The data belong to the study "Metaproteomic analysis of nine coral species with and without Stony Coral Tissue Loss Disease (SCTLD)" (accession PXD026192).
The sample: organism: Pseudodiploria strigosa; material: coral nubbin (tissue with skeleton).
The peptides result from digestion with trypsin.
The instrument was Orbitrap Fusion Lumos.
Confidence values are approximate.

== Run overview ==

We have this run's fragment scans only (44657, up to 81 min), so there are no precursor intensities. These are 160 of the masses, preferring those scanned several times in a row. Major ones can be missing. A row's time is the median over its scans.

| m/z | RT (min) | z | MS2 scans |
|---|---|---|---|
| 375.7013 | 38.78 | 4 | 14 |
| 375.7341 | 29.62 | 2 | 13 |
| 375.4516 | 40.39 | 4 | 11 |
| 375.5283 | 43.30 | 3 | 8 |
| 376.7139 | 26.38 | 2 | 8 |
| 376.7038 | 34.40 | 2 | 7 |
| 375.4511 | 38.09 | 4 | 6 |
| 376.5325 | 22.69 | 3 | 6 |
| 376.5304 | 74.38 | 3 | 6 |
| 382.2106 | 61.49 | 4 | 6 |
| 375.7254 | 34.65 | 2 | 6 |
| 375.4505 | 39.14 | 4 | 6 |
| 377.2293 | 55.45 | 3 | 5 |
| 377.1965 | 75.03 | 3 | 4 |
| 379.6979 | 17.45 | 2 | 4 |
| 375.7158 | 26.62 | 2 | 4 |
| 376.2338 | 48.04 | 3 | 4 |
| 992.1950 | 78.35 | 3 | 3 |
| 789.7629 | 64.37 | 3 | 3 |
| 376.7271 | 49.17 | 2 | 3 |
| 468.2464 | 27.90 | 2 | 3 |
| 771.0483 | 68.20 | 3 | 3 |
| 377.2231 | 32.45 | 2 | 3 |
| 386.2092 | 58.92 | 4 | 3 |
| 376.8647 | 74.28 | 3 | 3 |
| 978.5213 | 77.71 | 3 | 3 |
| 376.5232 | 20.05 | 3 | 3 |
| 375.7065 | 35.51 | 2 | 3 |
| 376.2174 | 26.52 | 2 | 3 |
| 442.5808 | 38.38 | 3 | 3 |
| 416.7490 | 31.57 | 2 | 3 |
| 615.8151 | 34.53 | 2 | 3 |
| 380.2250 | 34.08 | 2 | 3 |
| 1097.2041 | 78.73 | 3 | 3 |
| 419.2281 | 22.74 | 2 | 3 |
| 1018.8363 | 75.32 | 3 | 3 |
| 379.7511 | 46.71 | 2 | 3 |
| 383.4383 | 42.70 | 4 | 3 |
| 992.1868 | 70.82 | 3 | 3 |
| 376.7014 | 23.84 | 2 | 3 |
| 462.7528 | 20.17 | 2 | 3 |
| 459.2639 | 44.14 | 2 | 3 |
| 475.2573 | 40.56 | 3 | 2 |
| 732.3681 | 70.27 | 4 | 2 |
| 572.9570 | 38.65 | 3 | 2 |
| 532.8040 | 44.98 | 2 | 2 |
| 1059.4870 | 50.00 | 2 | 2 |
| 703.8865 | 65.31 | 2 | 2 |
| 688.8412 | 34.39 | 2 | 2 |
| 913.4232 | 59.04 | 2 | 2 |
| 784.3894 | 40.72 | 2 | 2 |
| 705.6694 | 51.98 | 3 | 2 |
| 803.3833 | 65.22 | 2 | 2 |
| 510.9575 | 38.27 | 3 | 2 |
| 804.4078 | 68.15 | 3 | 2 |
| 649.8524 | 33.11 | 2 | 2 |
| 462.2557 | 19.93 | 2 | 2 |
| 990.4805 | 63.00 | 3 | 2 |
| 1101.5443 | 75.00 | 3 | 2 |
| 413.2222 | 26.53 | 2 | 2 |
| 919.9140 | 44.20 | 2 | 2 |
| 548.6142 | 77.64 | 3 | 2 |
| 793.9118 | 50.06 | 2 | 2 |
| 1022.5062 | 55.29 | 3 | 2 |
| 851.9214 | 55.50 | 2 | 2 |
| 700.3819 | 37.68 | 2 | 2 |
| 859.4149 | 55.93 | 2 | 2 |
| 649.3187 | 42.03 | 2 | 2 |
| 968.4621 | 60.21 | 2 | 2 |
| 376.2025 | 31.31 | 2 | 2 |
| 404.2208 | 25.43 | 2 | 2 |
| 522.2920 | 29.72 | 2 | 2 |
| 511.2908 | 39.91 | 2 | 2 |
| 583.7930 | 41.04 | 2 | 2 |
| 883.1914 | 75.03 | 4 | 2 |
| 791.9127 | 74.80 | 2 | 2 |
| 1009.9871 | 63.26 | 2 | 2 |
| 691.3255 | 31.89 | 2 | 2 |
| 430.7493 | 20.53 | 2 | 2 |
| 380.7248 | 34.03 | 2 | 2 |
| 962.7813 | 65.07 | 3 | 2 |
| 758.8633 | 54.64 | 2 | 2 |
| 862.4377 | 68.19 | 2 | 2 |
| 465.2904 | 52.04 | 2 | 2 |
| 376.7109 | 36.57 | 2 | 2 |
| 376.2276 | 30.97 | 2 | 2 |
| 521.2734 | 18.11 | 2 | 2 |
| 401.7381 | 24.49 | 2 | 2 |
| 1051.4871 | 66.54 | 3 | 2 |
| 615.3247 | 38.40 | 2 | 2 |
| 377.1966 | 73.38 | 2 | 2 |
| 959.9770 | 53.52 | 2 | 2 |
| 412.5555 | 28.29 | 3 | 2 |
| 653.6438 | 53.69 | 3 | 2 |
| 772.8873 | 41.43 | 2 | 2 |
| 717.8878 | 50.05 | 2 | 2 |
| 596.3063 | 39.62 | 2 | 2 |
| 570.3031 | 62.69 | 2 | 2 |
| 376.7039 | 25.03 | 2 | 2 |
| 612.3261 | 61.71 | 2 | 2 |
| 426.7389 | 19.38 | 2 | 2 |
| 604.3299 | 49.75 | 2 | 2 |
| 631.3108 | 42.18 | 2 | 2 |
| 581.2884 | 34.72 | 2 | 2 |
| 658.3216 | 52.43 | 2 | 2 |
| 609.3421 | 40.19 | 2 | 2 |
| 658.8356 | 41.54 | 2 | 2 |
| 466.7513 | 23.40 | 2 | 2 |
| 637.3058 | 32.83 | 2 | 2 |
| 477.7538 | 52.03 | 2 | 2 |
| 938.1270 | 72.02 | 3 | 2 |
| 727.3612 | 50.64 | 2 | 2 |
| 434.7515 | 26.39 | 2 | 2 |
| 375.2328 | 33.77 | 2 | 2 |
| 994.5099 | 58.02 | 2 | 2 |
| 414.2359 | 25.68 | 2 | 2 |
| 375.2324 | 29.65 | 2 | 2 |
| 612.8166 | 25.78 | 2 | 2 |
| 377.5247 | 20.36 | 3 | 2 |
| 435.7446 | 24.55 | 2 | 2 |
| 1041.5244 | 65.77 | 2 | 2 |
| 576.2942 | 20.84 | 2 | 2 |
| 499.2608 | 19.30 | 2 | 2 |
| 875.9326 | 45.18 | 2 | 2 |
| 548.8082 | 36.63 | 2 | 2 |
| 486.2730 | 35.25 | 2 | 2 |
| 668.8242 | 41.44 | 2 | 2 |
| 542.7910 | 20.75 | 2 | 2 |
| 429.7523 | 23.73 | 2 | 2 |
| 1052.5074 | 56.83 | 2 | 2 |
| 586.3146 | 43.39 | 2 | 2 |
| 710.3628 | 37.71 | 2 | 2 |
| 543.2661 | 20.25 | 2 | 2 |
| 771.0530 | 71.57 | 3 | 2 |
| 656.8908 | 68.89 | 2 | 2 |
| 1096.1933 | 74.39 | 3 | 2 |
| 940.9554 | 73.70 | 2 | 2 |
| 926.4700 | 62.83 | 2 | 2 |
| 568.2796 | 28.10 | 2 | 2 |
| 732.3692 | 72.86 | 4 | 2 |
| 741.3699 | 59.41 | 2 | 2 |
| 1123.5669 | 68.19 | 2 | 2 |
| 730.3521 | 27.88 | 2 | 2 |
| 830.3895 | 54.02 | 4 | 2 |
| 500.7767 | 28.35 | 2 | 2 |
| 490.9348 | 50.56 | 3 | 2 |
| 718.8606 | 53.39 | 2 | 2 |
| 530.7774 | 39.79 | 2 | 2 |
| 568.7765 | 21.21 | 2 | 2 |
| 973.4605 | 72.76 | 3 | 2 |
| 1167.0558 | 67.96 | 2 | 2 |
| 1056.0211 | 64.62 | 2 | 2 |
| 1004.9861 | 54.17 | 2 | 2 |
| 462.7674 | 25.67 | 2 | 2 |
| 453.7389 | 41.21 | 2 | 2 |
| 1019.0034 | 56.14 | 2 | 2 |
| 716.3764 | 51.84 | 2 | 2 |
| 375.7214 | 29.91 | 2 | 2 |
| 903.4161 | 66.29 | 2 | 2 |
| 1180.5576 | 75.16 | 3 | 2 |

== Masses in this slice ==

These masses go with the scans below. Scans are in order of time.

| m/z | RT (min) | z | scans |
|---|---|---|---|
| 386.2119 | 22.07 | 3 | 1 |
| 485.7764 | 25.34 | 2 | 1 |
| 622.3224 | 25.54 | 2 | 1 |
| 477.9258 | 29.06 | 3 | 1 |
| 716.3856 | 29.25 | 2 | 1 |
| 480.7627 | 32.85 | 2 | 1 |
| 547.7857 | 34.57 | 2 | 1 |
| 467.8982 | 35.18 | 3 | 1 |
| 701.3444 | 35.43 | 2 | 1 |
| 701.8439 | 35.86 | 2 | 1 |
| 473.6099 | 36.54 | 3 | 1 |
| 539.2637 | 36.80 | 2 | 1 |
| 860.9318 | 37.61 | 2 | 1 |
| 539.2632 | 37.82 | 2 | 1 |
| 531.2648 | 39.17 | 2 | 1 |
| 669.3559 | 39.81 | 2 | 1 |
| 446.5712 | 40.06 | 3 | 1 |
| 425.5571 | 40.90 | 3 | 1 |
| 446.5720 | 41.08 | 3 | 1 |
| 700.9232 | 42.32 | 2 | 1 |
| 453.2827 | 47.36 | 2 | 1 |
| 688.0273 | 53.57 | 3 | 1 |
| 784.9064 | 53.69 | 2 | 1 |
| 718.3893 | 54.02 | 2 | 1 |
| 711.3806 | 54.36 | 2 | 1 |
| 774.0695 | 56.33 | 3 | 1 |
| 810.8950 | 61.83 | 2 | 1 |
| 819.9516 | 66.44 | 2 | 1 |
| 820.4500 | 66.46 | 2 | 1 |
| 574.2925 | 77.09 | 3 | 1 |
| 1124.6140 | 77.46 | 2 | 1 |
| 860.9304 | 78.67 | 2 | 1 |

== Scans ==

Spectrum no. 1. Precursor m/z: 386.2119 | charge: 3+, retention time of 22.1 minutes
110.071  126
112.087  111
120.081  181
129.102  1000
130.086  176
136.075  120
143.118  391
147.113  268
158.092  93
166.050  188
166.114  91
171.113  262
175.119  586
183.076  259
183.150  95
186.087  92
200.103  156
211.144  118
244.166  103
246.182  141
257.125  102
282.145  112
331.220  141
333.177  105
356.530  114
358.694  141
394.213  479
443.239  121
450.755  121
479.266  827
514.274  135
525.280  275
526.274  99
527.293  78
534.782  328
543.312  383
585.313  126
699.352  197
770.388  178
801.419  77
Top hit: AQGLANAAERR, probability 99%
Ions assigned: y9^2 = 479.266, y1 = 175.119, y7^2 = 394.213, GL-CO internal = 143.118, y10-NH3^2 = 534.782, GL internal = 171.113, b2-NH3 = 183.076, y6-NH3 = 699.352, y7-NH3 = 770.388, b2 = 200.103, y2 = 331.220, y6^2 = 358.694, y4-NH3 = 514.274, y5-NH3 = 585.313, y3-NH3 = 443.239, y8^2 = 450.755, immonium R-NH3 = 112.087, b3 = 257.125, y1-NH3 = 158.092, QG internal = 186.087, y2^2 = 166.114

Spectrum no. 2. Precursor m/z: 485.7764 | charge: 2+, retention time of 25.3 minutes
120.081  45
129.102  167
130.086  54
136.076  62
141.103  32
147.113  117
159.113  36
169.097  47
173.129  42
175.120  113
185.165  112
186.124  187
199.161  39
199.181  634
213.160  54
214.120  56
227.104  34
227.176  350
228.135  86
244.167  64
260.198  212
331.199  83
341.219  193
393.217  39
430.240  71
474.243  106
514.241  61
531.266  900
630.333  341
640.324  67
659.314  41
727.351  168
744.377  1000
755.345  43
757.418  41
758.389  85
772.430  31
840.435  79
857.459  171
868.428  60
Top hit: ILNVGNQGR, probability 95%
Ions assigned: y7 = 744.377, y5 = 531.266, a2 = 199.181, b2 = 227.176, y6 = 630.333, b3 = 341.219, NV-CO internal = 186.124, y8 = 857.459, y7-NH3 = 727.351, y1 = 175.120, y4 = 474.243, LN internal = 228.135, y8-NH3 = 840.435, y5-NH3 = 514.241, NV internal = 214.120

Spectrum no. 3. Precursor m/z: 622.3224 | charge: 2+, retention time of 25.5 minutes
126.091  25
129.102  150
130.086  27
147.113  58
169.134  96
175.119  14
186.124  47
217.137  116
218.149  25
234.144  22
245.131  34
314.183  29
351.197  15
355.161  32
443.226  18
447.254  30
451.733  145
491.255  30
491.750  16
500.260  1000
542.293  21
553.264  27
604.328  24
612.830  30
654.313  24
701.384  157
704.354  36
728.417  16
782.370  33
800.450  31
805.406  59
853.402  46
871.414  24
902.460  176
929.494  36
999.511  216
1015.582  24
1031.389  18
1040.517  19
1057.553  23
Top hit: LMPPTQETQAK, probability 99%
Ions assigned: y9^2 = 500.260, y9 = 999.511, y8 = 902.460, y1-H2O = 129.102, y8^2 = 451.733, a2 = 217.137, y7 = 805.406, y1 = 147.113, y6 = 704.354, b2 = 245.131, y4 = 447.254, y9-H2O^2 = 491.255, PPTQE internal = 553.264, y1-NH3 = 130.086, y2 = 218.149, PPTQET internal = 654.313, y9-NH3^2 = 491.750

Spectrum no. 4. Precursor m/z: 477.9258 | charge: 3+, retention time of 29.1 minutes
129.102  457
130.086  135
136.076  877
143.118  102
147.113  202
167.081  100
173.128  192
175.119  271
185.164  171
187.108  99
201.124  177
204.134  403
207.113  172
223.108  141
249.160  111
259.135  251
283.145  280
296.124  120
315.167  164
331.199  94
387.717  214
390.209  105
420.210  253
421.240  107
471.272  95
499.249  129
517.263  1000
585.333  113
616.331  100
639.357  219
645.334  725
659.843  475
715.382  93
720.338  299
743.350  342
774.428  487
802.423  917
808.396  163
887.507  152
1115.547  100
Top hit: LSNRPAYLPSEGK, probability 99%
Ions assigned: y5 = 517.263, b7 = 802.423, immonium Y = 136.076, a7 = 774.428, y12^2 = 659.843, y1-H2O = 129.102, y2 = 204.134, y4 = 420.210, y5^2 = 259.135, b6 = 639.357, y1 = 147.113, a2 = 173.128, b2 = 201.124, b3 = 315.167, y1-NH3 = 130.086, y5-H2O = 499.249, y11^2 = 616.331, y2-NH3 = 187.108, b4 = 471.272

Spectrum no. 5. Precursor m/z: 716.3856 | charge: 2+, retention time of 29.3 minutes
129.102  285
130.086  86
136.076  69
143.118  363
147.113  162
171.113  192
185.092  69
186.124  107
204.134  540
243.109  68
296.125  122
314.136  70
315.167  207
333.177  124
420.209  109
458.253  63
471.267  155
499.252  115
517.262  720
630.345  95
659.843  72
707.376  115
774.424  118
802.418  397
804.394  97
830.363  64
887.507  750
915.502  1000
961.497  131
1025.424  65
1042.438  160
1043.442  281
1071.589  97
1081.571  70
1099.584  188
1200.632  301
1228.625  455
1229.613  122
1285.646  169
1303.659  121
Same neutral mass as scan 4, at another charge and at about the same time. Shared peaks include that scan's b3, b4, b7, y1, y2, y4, y5 and y12^2.
Top hit: LSNRPAYLPSEGK, probability 99%
Ions assigned: b8 = 915.502, a8 = 887.507, y5 = 517.262, y2 = 204.134, b11 = 1228.625, b7 = 802.418, a11 = 1200.632, y1-H2O = 129.102, b3 = 315.167, b10 = 1099.584, b12 = 1285.646, y1 = 147.113, b4 = 471.267, y9 = 961.497, y3 = 333.177, PSE-H2O internal = 296.125, a7 = 774.424, y5-H2O = 499.252, parent-H2O^2 = 707.376, y4 = 420.209, y2-H2O = 186.124, a10 = 1071.589, y6 = 630.345, y1-NH3 = 130.086, y12^2 = 659.843, PSE internal = 314.136, b10-H2O = 1081.571, PS internal = 185.092, immonium Y = 136.076, b8^2 = 458.253

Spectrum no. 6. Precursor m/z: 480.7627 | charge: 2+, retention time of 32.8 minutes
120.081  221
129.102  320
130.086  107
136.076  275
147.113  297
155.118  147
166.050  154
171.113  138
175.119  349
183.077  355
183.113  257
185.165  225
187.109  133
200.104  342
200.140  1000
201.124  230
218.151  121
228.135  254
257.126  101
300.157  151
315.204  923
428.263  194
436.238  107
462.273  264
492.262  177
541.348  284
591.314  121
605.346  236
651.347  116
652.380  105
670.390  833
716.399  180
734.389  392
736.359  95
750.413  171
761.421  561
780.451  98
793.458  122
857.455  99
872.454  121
Top hit: AQGLEFPAK, probability 99%
Ions assigned: y2-H2O = 200.140, y3 = 315.204, y7 = 761.421, b2-NH3 = 183.077, b2 = 200.104, y1-H2O = 129.102, y1 = 147.113, y4 = 462.273, y2-NH3 = 201.124, immonium F = 120.081, GLE internal = 300.157, y2 = 218.151, y5 = 591.314, y8-NH3 = 872.454, y1-NH3 = 130.086, y8-H2O^2 = 436.238, b3 = 257.126

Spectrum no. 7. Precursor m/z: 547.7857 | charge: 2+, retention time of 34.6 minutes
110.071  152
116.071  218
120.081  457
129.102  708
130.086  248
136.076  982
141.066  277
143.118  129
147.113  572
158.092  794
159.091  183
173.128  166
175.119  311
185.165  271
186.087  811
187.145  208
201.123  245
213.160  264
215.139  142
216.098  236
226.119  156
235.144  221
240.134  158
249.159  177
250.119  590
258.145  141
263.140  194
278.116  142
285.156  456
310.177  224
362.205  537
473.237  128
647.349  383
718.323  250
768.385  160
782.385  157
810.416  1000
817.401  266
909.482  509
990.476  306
Top hit: NAVYVWSQK, probability 99%
Ions assigned: y6 = 810.416, immonium Y = 136.076, b2 = 186.087, a2 = 158.092, y1-H2O = 129.102, y1 = 147.113, y3 = 362.205, y7 = 909.482, b3 = 285.156, y5 = 647.349, y1-NH3 = 130.086, SQ internal = 216.098, VY-CO internal = 235.144, VY internal = 263.140, immonium W = 159.091, y2-NH3 = 258.145

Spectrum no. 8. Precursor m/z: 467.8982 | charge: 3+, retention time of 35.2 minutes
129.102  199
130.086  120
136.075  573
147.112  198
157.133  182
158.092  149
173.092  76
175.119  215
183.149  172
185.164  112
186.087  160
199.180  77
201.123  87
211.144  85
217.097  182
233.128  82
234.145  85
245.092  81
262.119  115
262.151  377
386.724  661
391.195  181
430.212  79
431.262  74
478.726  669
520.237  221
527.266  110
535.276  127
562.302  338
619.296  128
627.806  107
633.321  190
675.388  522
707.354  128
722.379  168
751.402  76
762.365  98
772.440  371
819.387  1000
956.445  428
Top hit: FNALHGELEESR, probability 99%
Ions assigned: y7 = 819.387, y8^2 = 478.726, y8 = 956.445, y2 = 262.151, y4 = 520.237, y1 = 175.119, y5 = 633.321, y3 = 391.195, NA internal = 186.087, y1-NH3 = 158.092, y11-NH3^2 = 619.296, b2 = 262.119, y11^2 = 627.806, y6 = 762.365, b2-NH3 = 245.092
Likely also present: YPLMNAVK (2+, m/z 468.26): y1 = 147.112, y4 = 431.262, y5 = 562.302, y6 = 675.388, y7 = 772.440

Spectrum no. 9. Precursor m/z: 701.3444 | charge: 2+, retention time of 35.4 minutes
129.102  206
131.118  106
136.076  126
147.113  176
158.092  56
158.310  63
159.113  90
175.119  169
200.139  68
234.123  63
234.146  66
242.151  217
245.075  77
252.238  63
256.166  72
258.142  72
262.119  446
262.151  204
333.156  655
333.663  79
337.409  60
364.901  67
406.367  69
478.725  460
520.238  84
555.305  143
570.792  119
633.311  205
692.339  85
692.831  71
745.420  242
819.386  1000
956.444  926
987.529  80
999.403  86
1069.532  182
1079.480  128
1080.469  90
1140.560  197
Same neutral mass as scan 8, at another charge and at about the same time. The peaks in common include scan 8's b2, y1, y2, y4, y7, y8 and y8^2.
Top hit: FNALHGELEESR, probability 99%
Ions assigned: y7 = 819.386, y8 = 956.444, b3 = 333.156, y8^2 = 478.725, b2 = 262.119, y2 = 262.151, y10 = 1140.560, y9 = 1069.532, y1 = 175.119, y10^2 = 570.792, parent-H2O^2 = 692.339, y4 = 520.238, parent-NH3^2 = 692.831, a2 = 234.123, y1-NH3 = 158.092

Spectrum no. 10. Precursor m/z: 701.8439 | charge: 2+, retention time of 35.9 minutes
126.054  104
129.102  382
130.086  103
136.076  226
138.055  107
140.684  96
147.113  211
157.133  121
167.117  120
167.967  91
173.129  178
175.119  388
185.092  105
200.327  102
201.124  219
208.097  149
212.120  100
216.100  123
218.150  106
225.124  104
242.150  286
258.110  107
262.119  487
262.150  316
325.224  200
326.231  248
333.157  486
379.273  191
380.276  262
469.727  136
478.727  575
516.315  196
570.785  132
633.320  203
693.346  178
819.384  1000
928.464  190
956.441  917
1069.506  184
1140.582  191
Top hit: FNALHGELEESR as its M+1 isotope, probability 99%
Ions assigned: y7 = 819.384, y8 = 956.441, y8^2 = 478.727, b2 = 262.119, b3 = 333.157, y1 = 175.119, y2 = 262.150, y5 = 633.320, y10^2 = 570.785

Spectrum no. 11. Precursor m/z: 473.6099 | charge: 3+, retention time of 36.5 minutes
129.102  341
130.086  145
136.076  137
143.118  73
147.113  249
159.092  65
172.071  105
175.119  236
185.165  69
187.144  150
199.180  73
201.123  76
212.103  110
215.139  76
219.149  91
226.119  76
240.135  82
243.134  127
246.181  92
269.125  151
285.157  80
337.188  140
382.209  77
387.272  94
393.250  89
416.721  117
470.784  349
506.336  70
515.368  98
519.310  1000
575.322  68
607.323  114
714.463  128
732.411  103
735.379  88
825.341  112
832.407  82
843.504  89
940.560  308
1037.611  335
Top hit: PNGLPPEAQKIVR, probability 99%
Ions assigned: y9^2 = 519.310, y8^2 = 470.784, y9 = 1037.611, y8 = 940.560, y1 = 175.119, b3 = 269.125, y6 = 714.463, b2 = 212.103, NG internal = 172.071, y4 = 515.368, y3 = 387.272, y7 = 843.504, NGL internal = 285.157, b4 = 382.209

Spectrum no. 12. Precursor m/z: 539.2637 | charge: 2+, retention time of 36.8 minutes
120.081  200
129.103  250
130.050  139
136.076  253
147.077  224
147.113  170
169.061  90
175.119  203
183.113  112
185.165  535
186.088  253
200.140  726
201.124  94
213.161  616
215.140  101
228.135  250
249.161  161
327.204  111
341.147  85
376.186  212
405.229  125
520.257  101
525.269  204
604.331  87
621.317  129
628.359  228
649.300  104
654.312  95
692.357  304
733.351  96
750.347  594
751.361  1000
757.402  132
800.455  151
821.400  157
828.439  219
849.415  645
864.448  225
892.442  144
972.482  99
Top hit: ANAEALM(+15.99)WR, probability 90%
Ions assigned: y5 = 692.357, b2 = 186.088, y5-CH4SO = 628.359, y7-CH4SO = 828.439, y1 = 175.119, y6 = 821.400, y7 = 892.442, y6-CH4SO = 757.402, y4 = 621.317, b2-NH3 = 169.061

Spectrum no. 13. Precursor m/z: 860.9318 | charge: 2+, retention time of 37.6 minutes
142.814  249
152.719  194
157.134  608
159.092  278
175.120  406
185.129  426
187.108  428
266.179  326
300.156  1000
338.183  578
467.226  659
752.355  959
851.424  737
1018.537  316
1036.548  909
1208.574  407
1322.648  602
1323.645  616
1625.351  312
Top hit: AIDVNGDGKVGLDEYR, probability 99%
Ions assigned: b3 = 300.156, y6 = 752.355, y9 = 1036.548, y7 = 851.424, y3 = 467.226, y12 13C = 1323.645, a2 = 157.134, y12 = 1322.648, y2 = 338.183, b2 = 185.129, y11 = 1208.574, y1 = 175.120, y9-H2O = 1018.537

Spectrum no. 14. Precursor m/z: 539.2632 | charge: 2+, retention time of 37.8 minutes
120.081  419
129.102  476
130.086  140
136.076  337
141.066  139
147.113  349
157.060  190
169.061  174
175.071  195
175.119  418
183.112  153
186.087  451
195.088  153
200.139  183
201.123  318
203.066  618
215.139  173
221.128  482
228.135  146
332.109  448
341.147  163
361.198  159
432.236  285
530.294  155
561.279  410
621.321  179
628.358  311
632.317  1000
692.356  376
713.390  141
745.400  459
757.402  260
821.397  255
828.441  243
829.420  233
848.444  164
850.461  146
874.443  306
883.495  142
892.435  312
The same precursor as scan 12. The peaks in common include scan 12's b2, y1, y4, y5, y6 and y7.
Top hit: ANAEALM(+15.99)WR, probability 99%
Ions assigned: b2 = 186.087, y1 = 175.119, y5 = 692.356, y7 = 892.435, y5-CH4SO = 628.358, y6-CH4SO = 757.402, y6 = 821.397, y7-CH4SO = 828.441, y4 = 621.321, b2-NH3 = 169.061, y2 = 361.198
Likely also present: SDELAEAWR (2+, m/z 538.76): b2 = 203.066, b3 = 332.109, y3 = 432.236, y4 = 561.279, y5 = 632.317, y6 = 745.400, y7 = 874.443

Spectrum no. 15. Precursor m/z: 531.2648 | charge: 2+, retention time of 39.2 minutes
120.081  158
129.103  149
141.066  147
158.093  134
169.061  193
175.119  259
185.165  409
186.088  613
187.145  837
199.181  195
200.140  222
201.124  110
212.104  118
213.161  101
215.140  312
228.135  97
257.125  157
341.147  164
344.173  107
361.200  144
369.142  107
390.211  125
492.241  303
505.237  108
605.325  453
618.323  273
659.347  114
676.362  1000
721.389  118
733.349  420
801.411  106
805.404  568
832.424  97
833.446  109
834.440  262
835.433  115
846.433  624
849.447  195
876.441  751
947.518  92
Relative to scan 14, this peptide measures about 16.00 Da lighter. The peaks in common include scan 14's b2, y1 and y2. Moved by the same mass: scan 14's y4 to 605.325, y5 to 676.362, y6 to 805.404, y7 to 876.441.
Top hit: ANAEALMWR, probability 99%
Ions assigned: y5 = 676.362, y7 = 876.441, b2 = 186.088, y6 = 805.404, y4 = 605.325, y3 = 492.241, y1 = 175.119, b2-NH3 = 169.061, b3 = 257.125, y2 = 361.200, a2 = 158.093, y2-NH3 = 344.173, b4-NH3 = 369.142

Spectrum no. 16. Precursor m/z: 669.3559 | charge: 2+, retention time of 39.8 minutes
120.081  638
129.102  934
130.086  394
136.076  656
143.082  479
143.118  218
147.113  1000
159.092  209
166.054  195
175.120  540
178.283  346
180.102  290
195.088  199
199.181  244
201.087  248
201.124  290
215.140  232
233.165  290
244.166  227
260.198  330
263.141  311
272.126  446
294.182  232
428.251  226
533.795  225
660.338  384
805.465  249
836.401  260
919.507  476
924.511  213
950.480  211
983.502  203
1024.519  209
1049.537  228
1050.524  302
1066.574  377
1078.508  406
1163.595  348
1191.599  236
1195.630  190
Top hit: AAEFNFRNQLK, probability 99%
Ions assigned: y1 = 147.113, y1-H2O = 129.102, immonium F = 120.081, b2 = 143.082, y7 = 919.507, b3 = 272.126, b9 = 1078.508, y1-NH3 = 130.086, parent-H2O^2 = 660.338, y8 = 1066.574, a10 = 1163.595, y2 = 260.198, b7 = 836.401, y6 = 805.465, AE internal = 201.087, b10 = 1191.599, y8-NH3 = 1049.537, y8^2 = 533.795, y9 = 1195.630

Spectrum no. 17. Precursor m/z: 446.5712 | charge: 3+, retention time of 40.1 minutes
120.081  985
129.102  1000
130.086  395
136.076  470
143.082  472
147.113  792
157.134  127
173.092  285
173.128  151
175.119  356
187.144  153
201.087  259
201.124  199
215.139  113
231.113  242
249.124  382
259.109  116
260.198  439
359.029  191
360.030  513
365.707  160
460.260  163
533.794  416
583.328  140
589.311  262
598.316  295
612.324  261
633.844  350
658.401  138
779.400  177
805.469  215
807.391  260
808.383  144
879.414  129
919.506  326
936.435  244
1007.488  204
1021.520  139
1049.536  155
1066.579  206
Same neutral mass as scan 16, at another charge and at about the same time. Recurring here: scan 16's b2, y1, y2, y6, y7, y8 and y8^2.
Top hit: AAEFNFRNQLK, probability 99%
Ions assigned: y1-H2O = 129.102, immonium F = 120.081, y1 = 147.113, b2 = 143.082, y2 = 260.198, y8^2 = 533.794, y1-NH3 = 130.086, y7 = 919.506, y9^2 = 598.316, AE-CO internal = 173.092, y9-H2O^2 = 589.311, AE internal = 201.087, y6 = 805.469, y8 = 1066.579, y7^2 = 460.260, y5 = 658.401

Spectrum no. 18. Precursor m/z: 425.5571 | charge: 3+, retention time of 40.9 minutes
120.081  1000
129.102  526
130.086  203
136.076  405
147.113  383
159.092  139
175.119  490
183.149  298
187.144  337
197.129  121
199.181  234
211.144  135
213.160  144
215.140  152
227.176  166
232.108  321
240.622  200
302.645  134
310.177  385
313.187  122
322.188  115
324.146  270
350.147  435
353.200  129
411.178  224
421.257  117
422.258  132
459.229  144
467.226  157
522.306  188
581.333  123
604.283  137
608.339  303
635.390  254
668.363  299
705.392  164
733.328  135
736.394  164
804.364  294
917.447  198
Top hit: WHSPVSGTIYK, probability 99%
Ions assigned: y1-H2O = 129.102, immonium Y = 136.076, y2 = 310.177, y1 = 147.113, y6 = 668.363, b2 = 324.146, b3 = 411.178, y1-NH3 = 130.086, immonium W = 159.092, y5 = 581.333

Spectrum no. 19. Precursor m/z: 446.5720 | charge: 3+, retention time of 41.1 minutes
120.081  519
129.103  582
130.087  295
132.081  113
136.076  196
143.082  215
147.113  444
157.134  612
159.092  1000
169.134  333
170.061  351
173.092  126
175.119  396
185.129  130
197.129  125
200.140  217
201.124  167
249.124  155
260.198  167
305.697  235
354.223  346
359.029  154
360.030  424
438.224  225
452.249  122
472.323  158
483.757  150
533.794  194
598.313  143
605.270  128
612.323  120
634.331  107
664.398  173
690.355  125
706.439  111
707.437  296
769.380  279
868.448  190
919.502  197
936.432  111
Same precursor as scan 17. The peaks in common include scan 17's b2, y1, y2, y8^2 and y9^2.
Top hit: AAEFNFRNQLK, probability 99%
Ions assigned: y1-H2O = 129.103, immonium F = 120.081, y1 = 147.113, y1-NH3 = 130.087, b2 = 143.082, y8^2 = 533.794, y2 = 260.198, y9^2 = 598.313

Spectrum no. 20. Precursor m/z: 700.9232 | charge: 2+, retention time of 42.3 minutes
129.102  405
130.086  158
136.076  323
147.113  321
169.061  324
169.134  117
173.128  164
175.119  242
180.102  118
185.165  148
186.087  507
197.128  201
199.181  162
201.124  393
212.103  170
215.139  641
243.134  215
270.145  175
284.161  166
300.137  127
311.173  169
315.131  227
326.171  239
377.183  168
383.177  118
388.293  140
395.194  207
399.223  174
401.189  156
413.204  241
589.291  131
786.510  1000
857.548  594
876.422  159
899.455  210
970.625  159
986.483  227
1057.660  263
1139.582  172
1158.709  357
Top hit: EITSLAPSTIKIK, probability 50%; or EITSLAPSTLKIK, probability 50%
Ions assigned under the best match: y7 = 786.510, a2 = 215.139, y8 = 857.548, y1-H2O = 129.102, SL internal = 201.124, y11 = 1158.709, y1 = 147.113, y10 = 1057.660, b4-H2O = 413.204, b3-H2O = 326.171, b2 = 243.134, PSTI internal = 399.223, SL-CO internal = 173.128, y9 = 970.625, y1-NH3 = 130.086, y3 = 388.293

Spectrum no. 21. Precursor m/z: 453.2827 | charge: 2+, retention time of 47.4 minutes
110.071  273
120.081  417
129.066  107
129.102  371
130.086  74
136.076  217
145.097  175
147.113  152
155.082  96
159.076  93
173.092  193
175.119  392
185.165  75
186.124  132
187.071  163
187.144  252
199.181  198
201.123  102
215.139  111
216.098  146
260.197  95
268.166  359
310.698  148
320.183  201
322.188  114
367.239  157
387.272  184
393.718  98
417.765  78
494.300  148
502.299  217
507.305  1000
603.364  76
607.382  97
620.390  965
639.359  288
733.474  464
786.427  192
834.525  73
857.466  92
Top hit: ATLLGKFR, probability 90%; or ATILGKFR, probability 5%
Ions assigned under the best match: y4 = 507.305, y5 = 620.390, y6 = 733.474, immonium F = 120.081, y1 = 175.119, b3-H2O = 268.166, TL-CO internal = 187.144, b2 = 173.092, a2 = 145.097, y6^2 = 367.239, y5^2 = 310.698, GK internal = 186.124, y2 = 322.188, TL internal = 215.139, b2-H2O = 155.082, y7^2 = 417.765, y5-NH3 = 603.364, y7 = 834.525

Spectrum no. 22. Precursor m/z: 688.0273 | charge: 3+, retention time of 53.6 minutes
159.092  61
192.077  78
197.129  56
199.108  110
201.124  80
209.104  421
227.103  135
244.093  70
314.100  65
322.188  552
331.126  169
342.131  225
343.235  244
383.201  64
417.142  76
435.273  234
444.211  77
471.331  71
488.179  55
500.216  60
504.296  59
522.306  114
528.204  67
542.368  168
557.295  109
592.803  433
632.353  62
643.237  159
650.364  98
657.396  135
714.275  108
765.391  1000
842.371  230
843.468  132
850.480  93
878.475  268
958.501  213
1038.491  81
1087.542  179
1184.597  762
Top hit: no confident match

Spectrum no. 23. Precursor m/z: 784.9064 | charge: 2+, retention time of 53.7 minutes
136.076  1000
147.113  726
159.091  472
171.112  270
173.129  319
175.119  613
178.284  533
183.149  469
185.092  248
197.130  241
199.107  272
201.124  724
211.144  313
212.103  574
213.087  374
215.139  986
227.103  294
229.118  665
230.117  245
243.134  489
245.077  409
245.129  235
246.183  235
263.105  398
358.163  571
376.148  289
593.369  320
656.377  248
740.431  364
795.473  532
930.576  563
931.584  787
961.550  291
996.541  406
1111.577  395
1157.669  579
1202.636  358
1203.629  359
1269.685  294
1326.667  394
Top hit: LDTNEGAQFFSLVK, probability 90%
Ions assigned: y1 = 147.113, a2 = 201.124, b2 = 229.118, y9 = 996.541, y6 = 740.431, y5 = 593.369, y2 = 246.183

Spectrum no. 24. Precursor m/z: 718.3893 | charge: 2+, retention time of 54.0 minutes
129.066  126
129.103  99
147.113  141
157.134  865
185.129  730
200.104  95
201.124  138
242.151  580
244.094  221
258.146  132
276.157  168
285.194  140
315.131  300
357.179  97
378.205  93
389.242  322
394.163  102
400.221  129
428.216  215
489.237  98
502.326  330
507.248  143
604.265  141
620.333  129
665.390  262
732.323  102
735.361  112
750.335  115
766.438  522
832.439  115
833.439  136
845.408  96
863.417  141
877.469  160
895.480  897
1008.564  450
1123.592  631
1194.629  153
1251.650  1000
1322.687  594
Top hit: unassigned

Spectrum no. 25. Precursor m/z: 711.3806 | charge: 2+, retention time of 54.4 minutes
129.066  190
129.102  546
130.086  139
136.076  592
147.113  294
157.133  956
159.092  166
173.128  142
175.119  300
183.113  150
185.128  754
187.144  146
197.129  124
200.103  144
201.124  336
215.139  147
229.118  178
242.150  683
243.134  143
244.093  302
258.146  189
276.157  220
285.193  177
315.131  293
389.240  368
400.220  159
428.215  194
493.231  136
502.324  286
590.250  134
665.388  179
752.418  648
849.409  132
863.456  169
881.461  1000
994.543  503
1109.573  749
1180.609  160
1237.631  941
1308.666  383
Top hit: LAGADIESYLLEK, probability 99%
Ions assigned: y7 = 881.461, a2 = 157.133, y11 = 1237.631, b2 = 185.128, y9 = 1109.573, b3 = 242.150, y6 = 752.418, immonium Y = 136.076, y1-H2O = 129.102, y8 = 994.543, y12 = 1308.666, y3 = 389.240, DI-CO internal = 201.124, GAD internal = 244.093, y1 = 147.113, AGAD internal = 315.131, y4 = 502.324, y2 = 276.157, b5 = 428.215, AG internal = 129.066, y2-H2O = 258.146, y5 = 665.388, DI internal = 229.118, y7-H2O = 863.456, y10 = 1180.609, a5 = 400.220, IE-CO internal = 215.139, AGA internal = 200.103, IE internal = 243.134, y1-NH3 = 130.086, IESY internal = 493.231

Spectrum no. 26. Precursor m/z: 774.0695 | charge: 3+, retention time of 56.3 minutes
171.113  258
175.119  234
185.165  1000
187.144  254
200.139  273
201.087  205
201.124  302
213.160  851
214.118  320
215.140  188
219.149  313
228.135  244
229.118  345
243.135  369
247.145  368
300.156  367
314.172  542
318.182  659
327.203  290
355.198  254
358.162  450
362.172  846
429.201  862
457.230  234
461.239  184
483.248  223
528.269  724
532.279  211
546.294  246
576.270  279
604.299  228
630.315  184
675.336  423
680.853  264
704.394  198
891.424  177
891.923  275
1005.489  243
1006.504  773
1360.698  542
Top hit: VLVNLYEEPEKPANALDFMK, probability 60%
Ions assigned: a2 = 185.165, b2 = 213.160, y9 = 1006.504, y12 = 1360.698, ALD internal = 300.156, LVN internal = 327.203, y15^2 13C = 891.923, y12^2 = 680.853, PEK internal = 355.198, y15^2 = 891.424

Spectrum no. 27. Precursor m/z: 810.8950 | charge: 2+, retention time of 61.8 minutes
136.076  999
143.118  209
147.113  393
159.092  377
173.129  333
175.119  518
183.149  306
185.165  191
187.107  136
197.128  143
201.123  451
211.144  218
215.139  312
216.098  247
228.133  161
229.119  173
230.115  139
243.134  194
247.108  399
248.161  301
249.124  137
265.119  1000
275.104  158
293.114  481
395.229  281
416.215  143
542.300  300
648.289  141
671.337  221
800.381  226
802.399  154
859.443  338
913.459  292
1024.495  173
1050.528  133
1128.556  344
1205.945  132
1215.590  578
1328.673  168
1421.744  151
Top hit: EYLSSQLEEFFTK, probability 99%
Ions assigned: a2 = 265.119, immonium Y = 136.076, y10 = 1215.590, b2 = 293.114, LS internal = 201.123, y1 = 147.113, y9 = 1128.556, LS-CO internal = 173.129, LE-CO internal = 215.139, y2 = 248.161, y4 = 542.300, y7 = 913.459, y3 = 395.229, SQ internal = 216.098, y6 = 800.381, y5 = 671.337, LE internal = 243.134, y8-NH3 = 1024.495, y11 = 1328.673, b2-H2O = 275.104, LSSQ internal = 416.215, FT internal = 249.124

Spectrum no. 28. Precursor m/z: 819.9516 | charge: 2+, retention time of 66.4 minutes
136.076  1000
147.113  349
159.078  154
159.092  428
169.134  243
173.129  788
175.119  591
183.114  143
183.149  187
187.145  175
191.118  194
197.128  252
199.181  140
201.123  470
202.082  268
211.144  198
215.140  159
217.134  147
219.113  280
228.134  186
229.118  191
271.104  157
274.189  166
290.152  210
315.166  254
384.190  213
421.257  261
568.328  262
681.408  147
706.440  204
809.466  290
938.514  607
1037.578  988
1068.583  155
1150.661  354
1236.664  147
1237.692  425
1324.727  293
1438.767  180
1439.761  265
Top hit: SINSSIVEQLFFVR, probability 99%
Ions assigned: y8 = 1037.578, a2 = 173.129, y7 = 938.514, y1 = 175.119, b2 = 201.123, y10 = 1237.692, y9 = 1150.661, y11 = 1324.727, y6 = 809.466, NS internal = 202.082, y12 13C = 1439.761, y4 = 568.328, y3 = 421.257, b3 = 315.166, b4-H2O = 384.190, VE internal = 229.118, IN internal = 228.134, y12 = 1438.767, y2 = 274.189, y5 = 681.408, b2-H2O = 183.114

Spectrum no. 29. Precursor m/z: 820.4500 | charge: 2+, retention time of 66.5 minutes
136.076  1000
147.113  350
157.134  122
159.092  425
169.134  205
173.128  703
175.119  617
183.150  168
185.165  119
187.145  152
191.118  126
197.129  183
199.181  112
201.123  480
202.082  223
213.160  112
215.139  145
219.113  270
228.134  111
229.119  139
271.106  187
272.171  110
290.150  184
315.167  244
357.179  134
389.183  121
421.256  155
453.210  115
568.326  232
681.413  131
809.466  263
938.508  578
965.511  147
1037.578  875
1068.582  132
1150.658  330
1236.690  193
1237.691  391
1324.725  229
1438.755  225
Top hit: SINSSIVEQLFFVR as its M+1 isotope, probability 99%
Ions assigned: y8 = 1037.578, a2 = 173.128, y1 = 175.119, y7 = 938.508, b2 = 201.123, y10 = 1237.691, y9 = 1150.658, y6 = 809.466, b3 = 315.167, y4 = 568.326, y11 = 1324.725, y12 = 1438.755, NS internal = 202.082, y3 = 421.256, VE internal = 229.119, VEQ internal = 357.179, y5 = 681.413, IV-CO internal = 185.165, IV internal = 213.160, IN internal = 228.134

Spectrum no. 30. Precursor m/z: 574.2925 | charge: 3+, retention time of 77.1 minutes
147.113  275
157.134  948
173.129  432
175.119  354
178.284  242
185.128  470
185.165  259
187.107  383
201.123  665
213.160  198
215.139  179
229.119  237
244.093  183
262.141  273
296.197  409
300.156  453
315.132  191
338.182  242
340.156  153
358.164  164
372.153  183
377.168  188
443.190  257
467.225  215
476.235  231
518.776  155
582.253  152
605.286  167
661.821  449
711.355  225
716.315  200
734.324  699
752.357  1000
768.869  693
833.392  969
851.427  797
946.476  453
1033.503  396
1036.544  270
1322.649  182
The same neutral mass as scan 13, at another charge, but 39 min later. The peaks in common include that scan's b2, b3, y1, y2, y3, y6, y7 and y9.
Top hit: AIDVNGDGKVGLDEYR, probability 99%
Ions assigned: y6 = 752.357, a2 = 157.134, y7 = 851.427, y14^2 = 768.869, ID-CO internal = 201.123, b2 = 185.128, b3 = 300.156, y12^2 = 661.821, y1 = 175.119, y9 = 1036.544, y2 = 338.182, ID internal = 229.119, y13^2 = 711.355, y3 = 467.225, LDE internal = 358.164, y9^2 = 518.776, y4 = 582.253

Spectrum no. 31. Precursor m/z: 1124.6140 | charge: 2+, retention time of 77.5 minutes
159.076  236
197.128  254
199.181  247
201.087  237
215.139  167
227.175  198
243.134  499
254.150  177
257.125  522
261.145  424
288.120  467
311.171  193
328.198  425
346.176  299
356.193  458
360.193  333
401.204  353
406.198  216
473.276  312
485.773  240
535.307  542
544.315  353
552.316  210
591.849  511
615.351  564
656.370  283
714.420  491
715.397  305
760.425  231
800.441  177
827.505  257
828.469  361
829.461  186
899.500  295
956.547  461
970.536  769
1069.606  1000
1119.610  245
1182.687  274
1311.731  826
Top hit: VGAGAPVYLAAVLEYLSAEILE, probability 90%
Ions assigned: b12 = 1069.606, b14 = 1311.731, b11 = 970.536, PVYLAA internal = 615.351, GAGA internal = 257.125, y2-H2O = 243.134, SAE internal = 288.120, b5 = 356.193, a5 = 328.198, y2 = 261.145, b9 = 828.469, LSAE internal = 401.204, PVYLA internal = 544.315, PVY internal = 360.193, PVYL internal = 473.276, b10 = 899.500, b13 = 1182.687, LEY internal = 406.198, b7 = 552.316

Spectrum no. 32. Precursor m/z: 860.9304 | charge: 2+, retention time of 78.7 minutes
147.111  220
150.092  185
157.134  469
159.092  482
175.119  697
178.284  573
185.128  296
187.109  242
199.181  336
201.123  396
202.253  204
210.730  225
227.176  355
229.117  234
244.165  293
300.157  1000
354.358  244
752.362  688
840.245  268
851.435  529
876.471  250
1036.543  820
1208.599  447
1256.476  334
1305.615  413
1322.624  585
The same precursor as scan 13, but 41 min later. Recurring here: scan 13's b2, b3, y1, y6, y7, y9, y11 and y12.
Top hit: AIDVNGDGKVGLDEYR, probability 99%
Ions assigned: b3 = 300.157, y9 = 1036.543, y1 = 175.119, y6 = 752.362, y12 = 1322.624, y7 = 851.435, a2 = 157.134, y11 = 1208.599, y12-NH3 = 1305.615, ID-CO internal = 201.123, b2 = 185.128, ID internal = 229.117

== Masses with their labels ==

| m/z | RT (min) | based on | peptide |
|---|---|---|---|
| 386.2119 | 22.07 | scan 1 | AQGLANAAERR |
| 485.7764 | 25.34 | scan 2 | ILNVGNQGR |
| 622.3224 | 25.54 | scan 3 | LMPPTQETQAK |
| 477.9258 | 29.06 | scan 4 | LSNRPAYLPSEGK |
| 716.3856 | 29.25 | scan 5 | LSNRPAYLPSEGK |
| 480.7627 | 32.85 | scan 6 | AQGLEFPAK |
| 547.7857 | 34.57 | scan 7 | NAVYVWSQK |
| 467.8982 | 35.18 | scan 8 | FNALHGELEESR |
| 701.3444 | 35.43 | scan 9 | FNALHGELEESR |
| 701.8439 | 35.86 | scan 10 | FNALHGELEESR as its M+1 isotope |
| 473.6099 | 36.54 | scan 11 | PNGLPPEAQKIVR |
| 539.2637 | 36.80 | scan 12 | ANAEALM(+15.99)WR |
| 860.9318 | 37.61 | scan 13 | AIDVNGDGKVGLDEYR |
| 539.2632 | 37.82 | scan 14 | ANAEALM(+15.99)WR |
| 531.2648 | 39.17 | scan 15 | ANAEALMWR |
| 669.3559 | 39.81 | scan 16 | AAEFNFRNQLK |
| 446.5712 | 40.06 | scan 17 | AAEFNFRNQLK |
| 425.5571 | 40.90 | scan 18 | WHSPVSGTIYK |
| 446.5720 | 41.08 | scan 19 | AAEFNFRNQLK |
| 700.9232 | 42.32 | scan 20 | EITSLAPSTIKIK (I or L uncertain) |
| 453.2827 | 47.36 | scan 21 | ATLLGKFR |
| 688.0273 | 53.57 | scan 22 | unknown |
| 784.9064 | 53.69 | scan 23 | LDTNEGAQFFSLVK |
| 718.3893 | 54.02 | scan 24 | unknown |
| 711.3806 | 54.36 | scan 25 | LAGADIESYLLEK |
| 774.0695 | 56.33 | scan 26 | VLVNLYEEPEKPANALDFMK (uncertain) |
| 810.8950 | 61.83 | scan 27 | EYLSSQLEEFFTK |
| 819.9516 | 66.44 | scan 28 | SINSSIVEQLFFVR |
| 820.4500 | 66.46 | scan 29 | SINSSIVEQLFFVR as its M+1 isotope |
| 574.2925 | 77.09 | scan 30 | AIDVNGDGKVGLDEYR |
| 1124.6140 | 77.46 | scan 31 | VGAGAPVYLAAVLEYLSAEILE |
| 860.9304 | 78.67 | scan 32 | AIDVNGDGKVGLDEYR |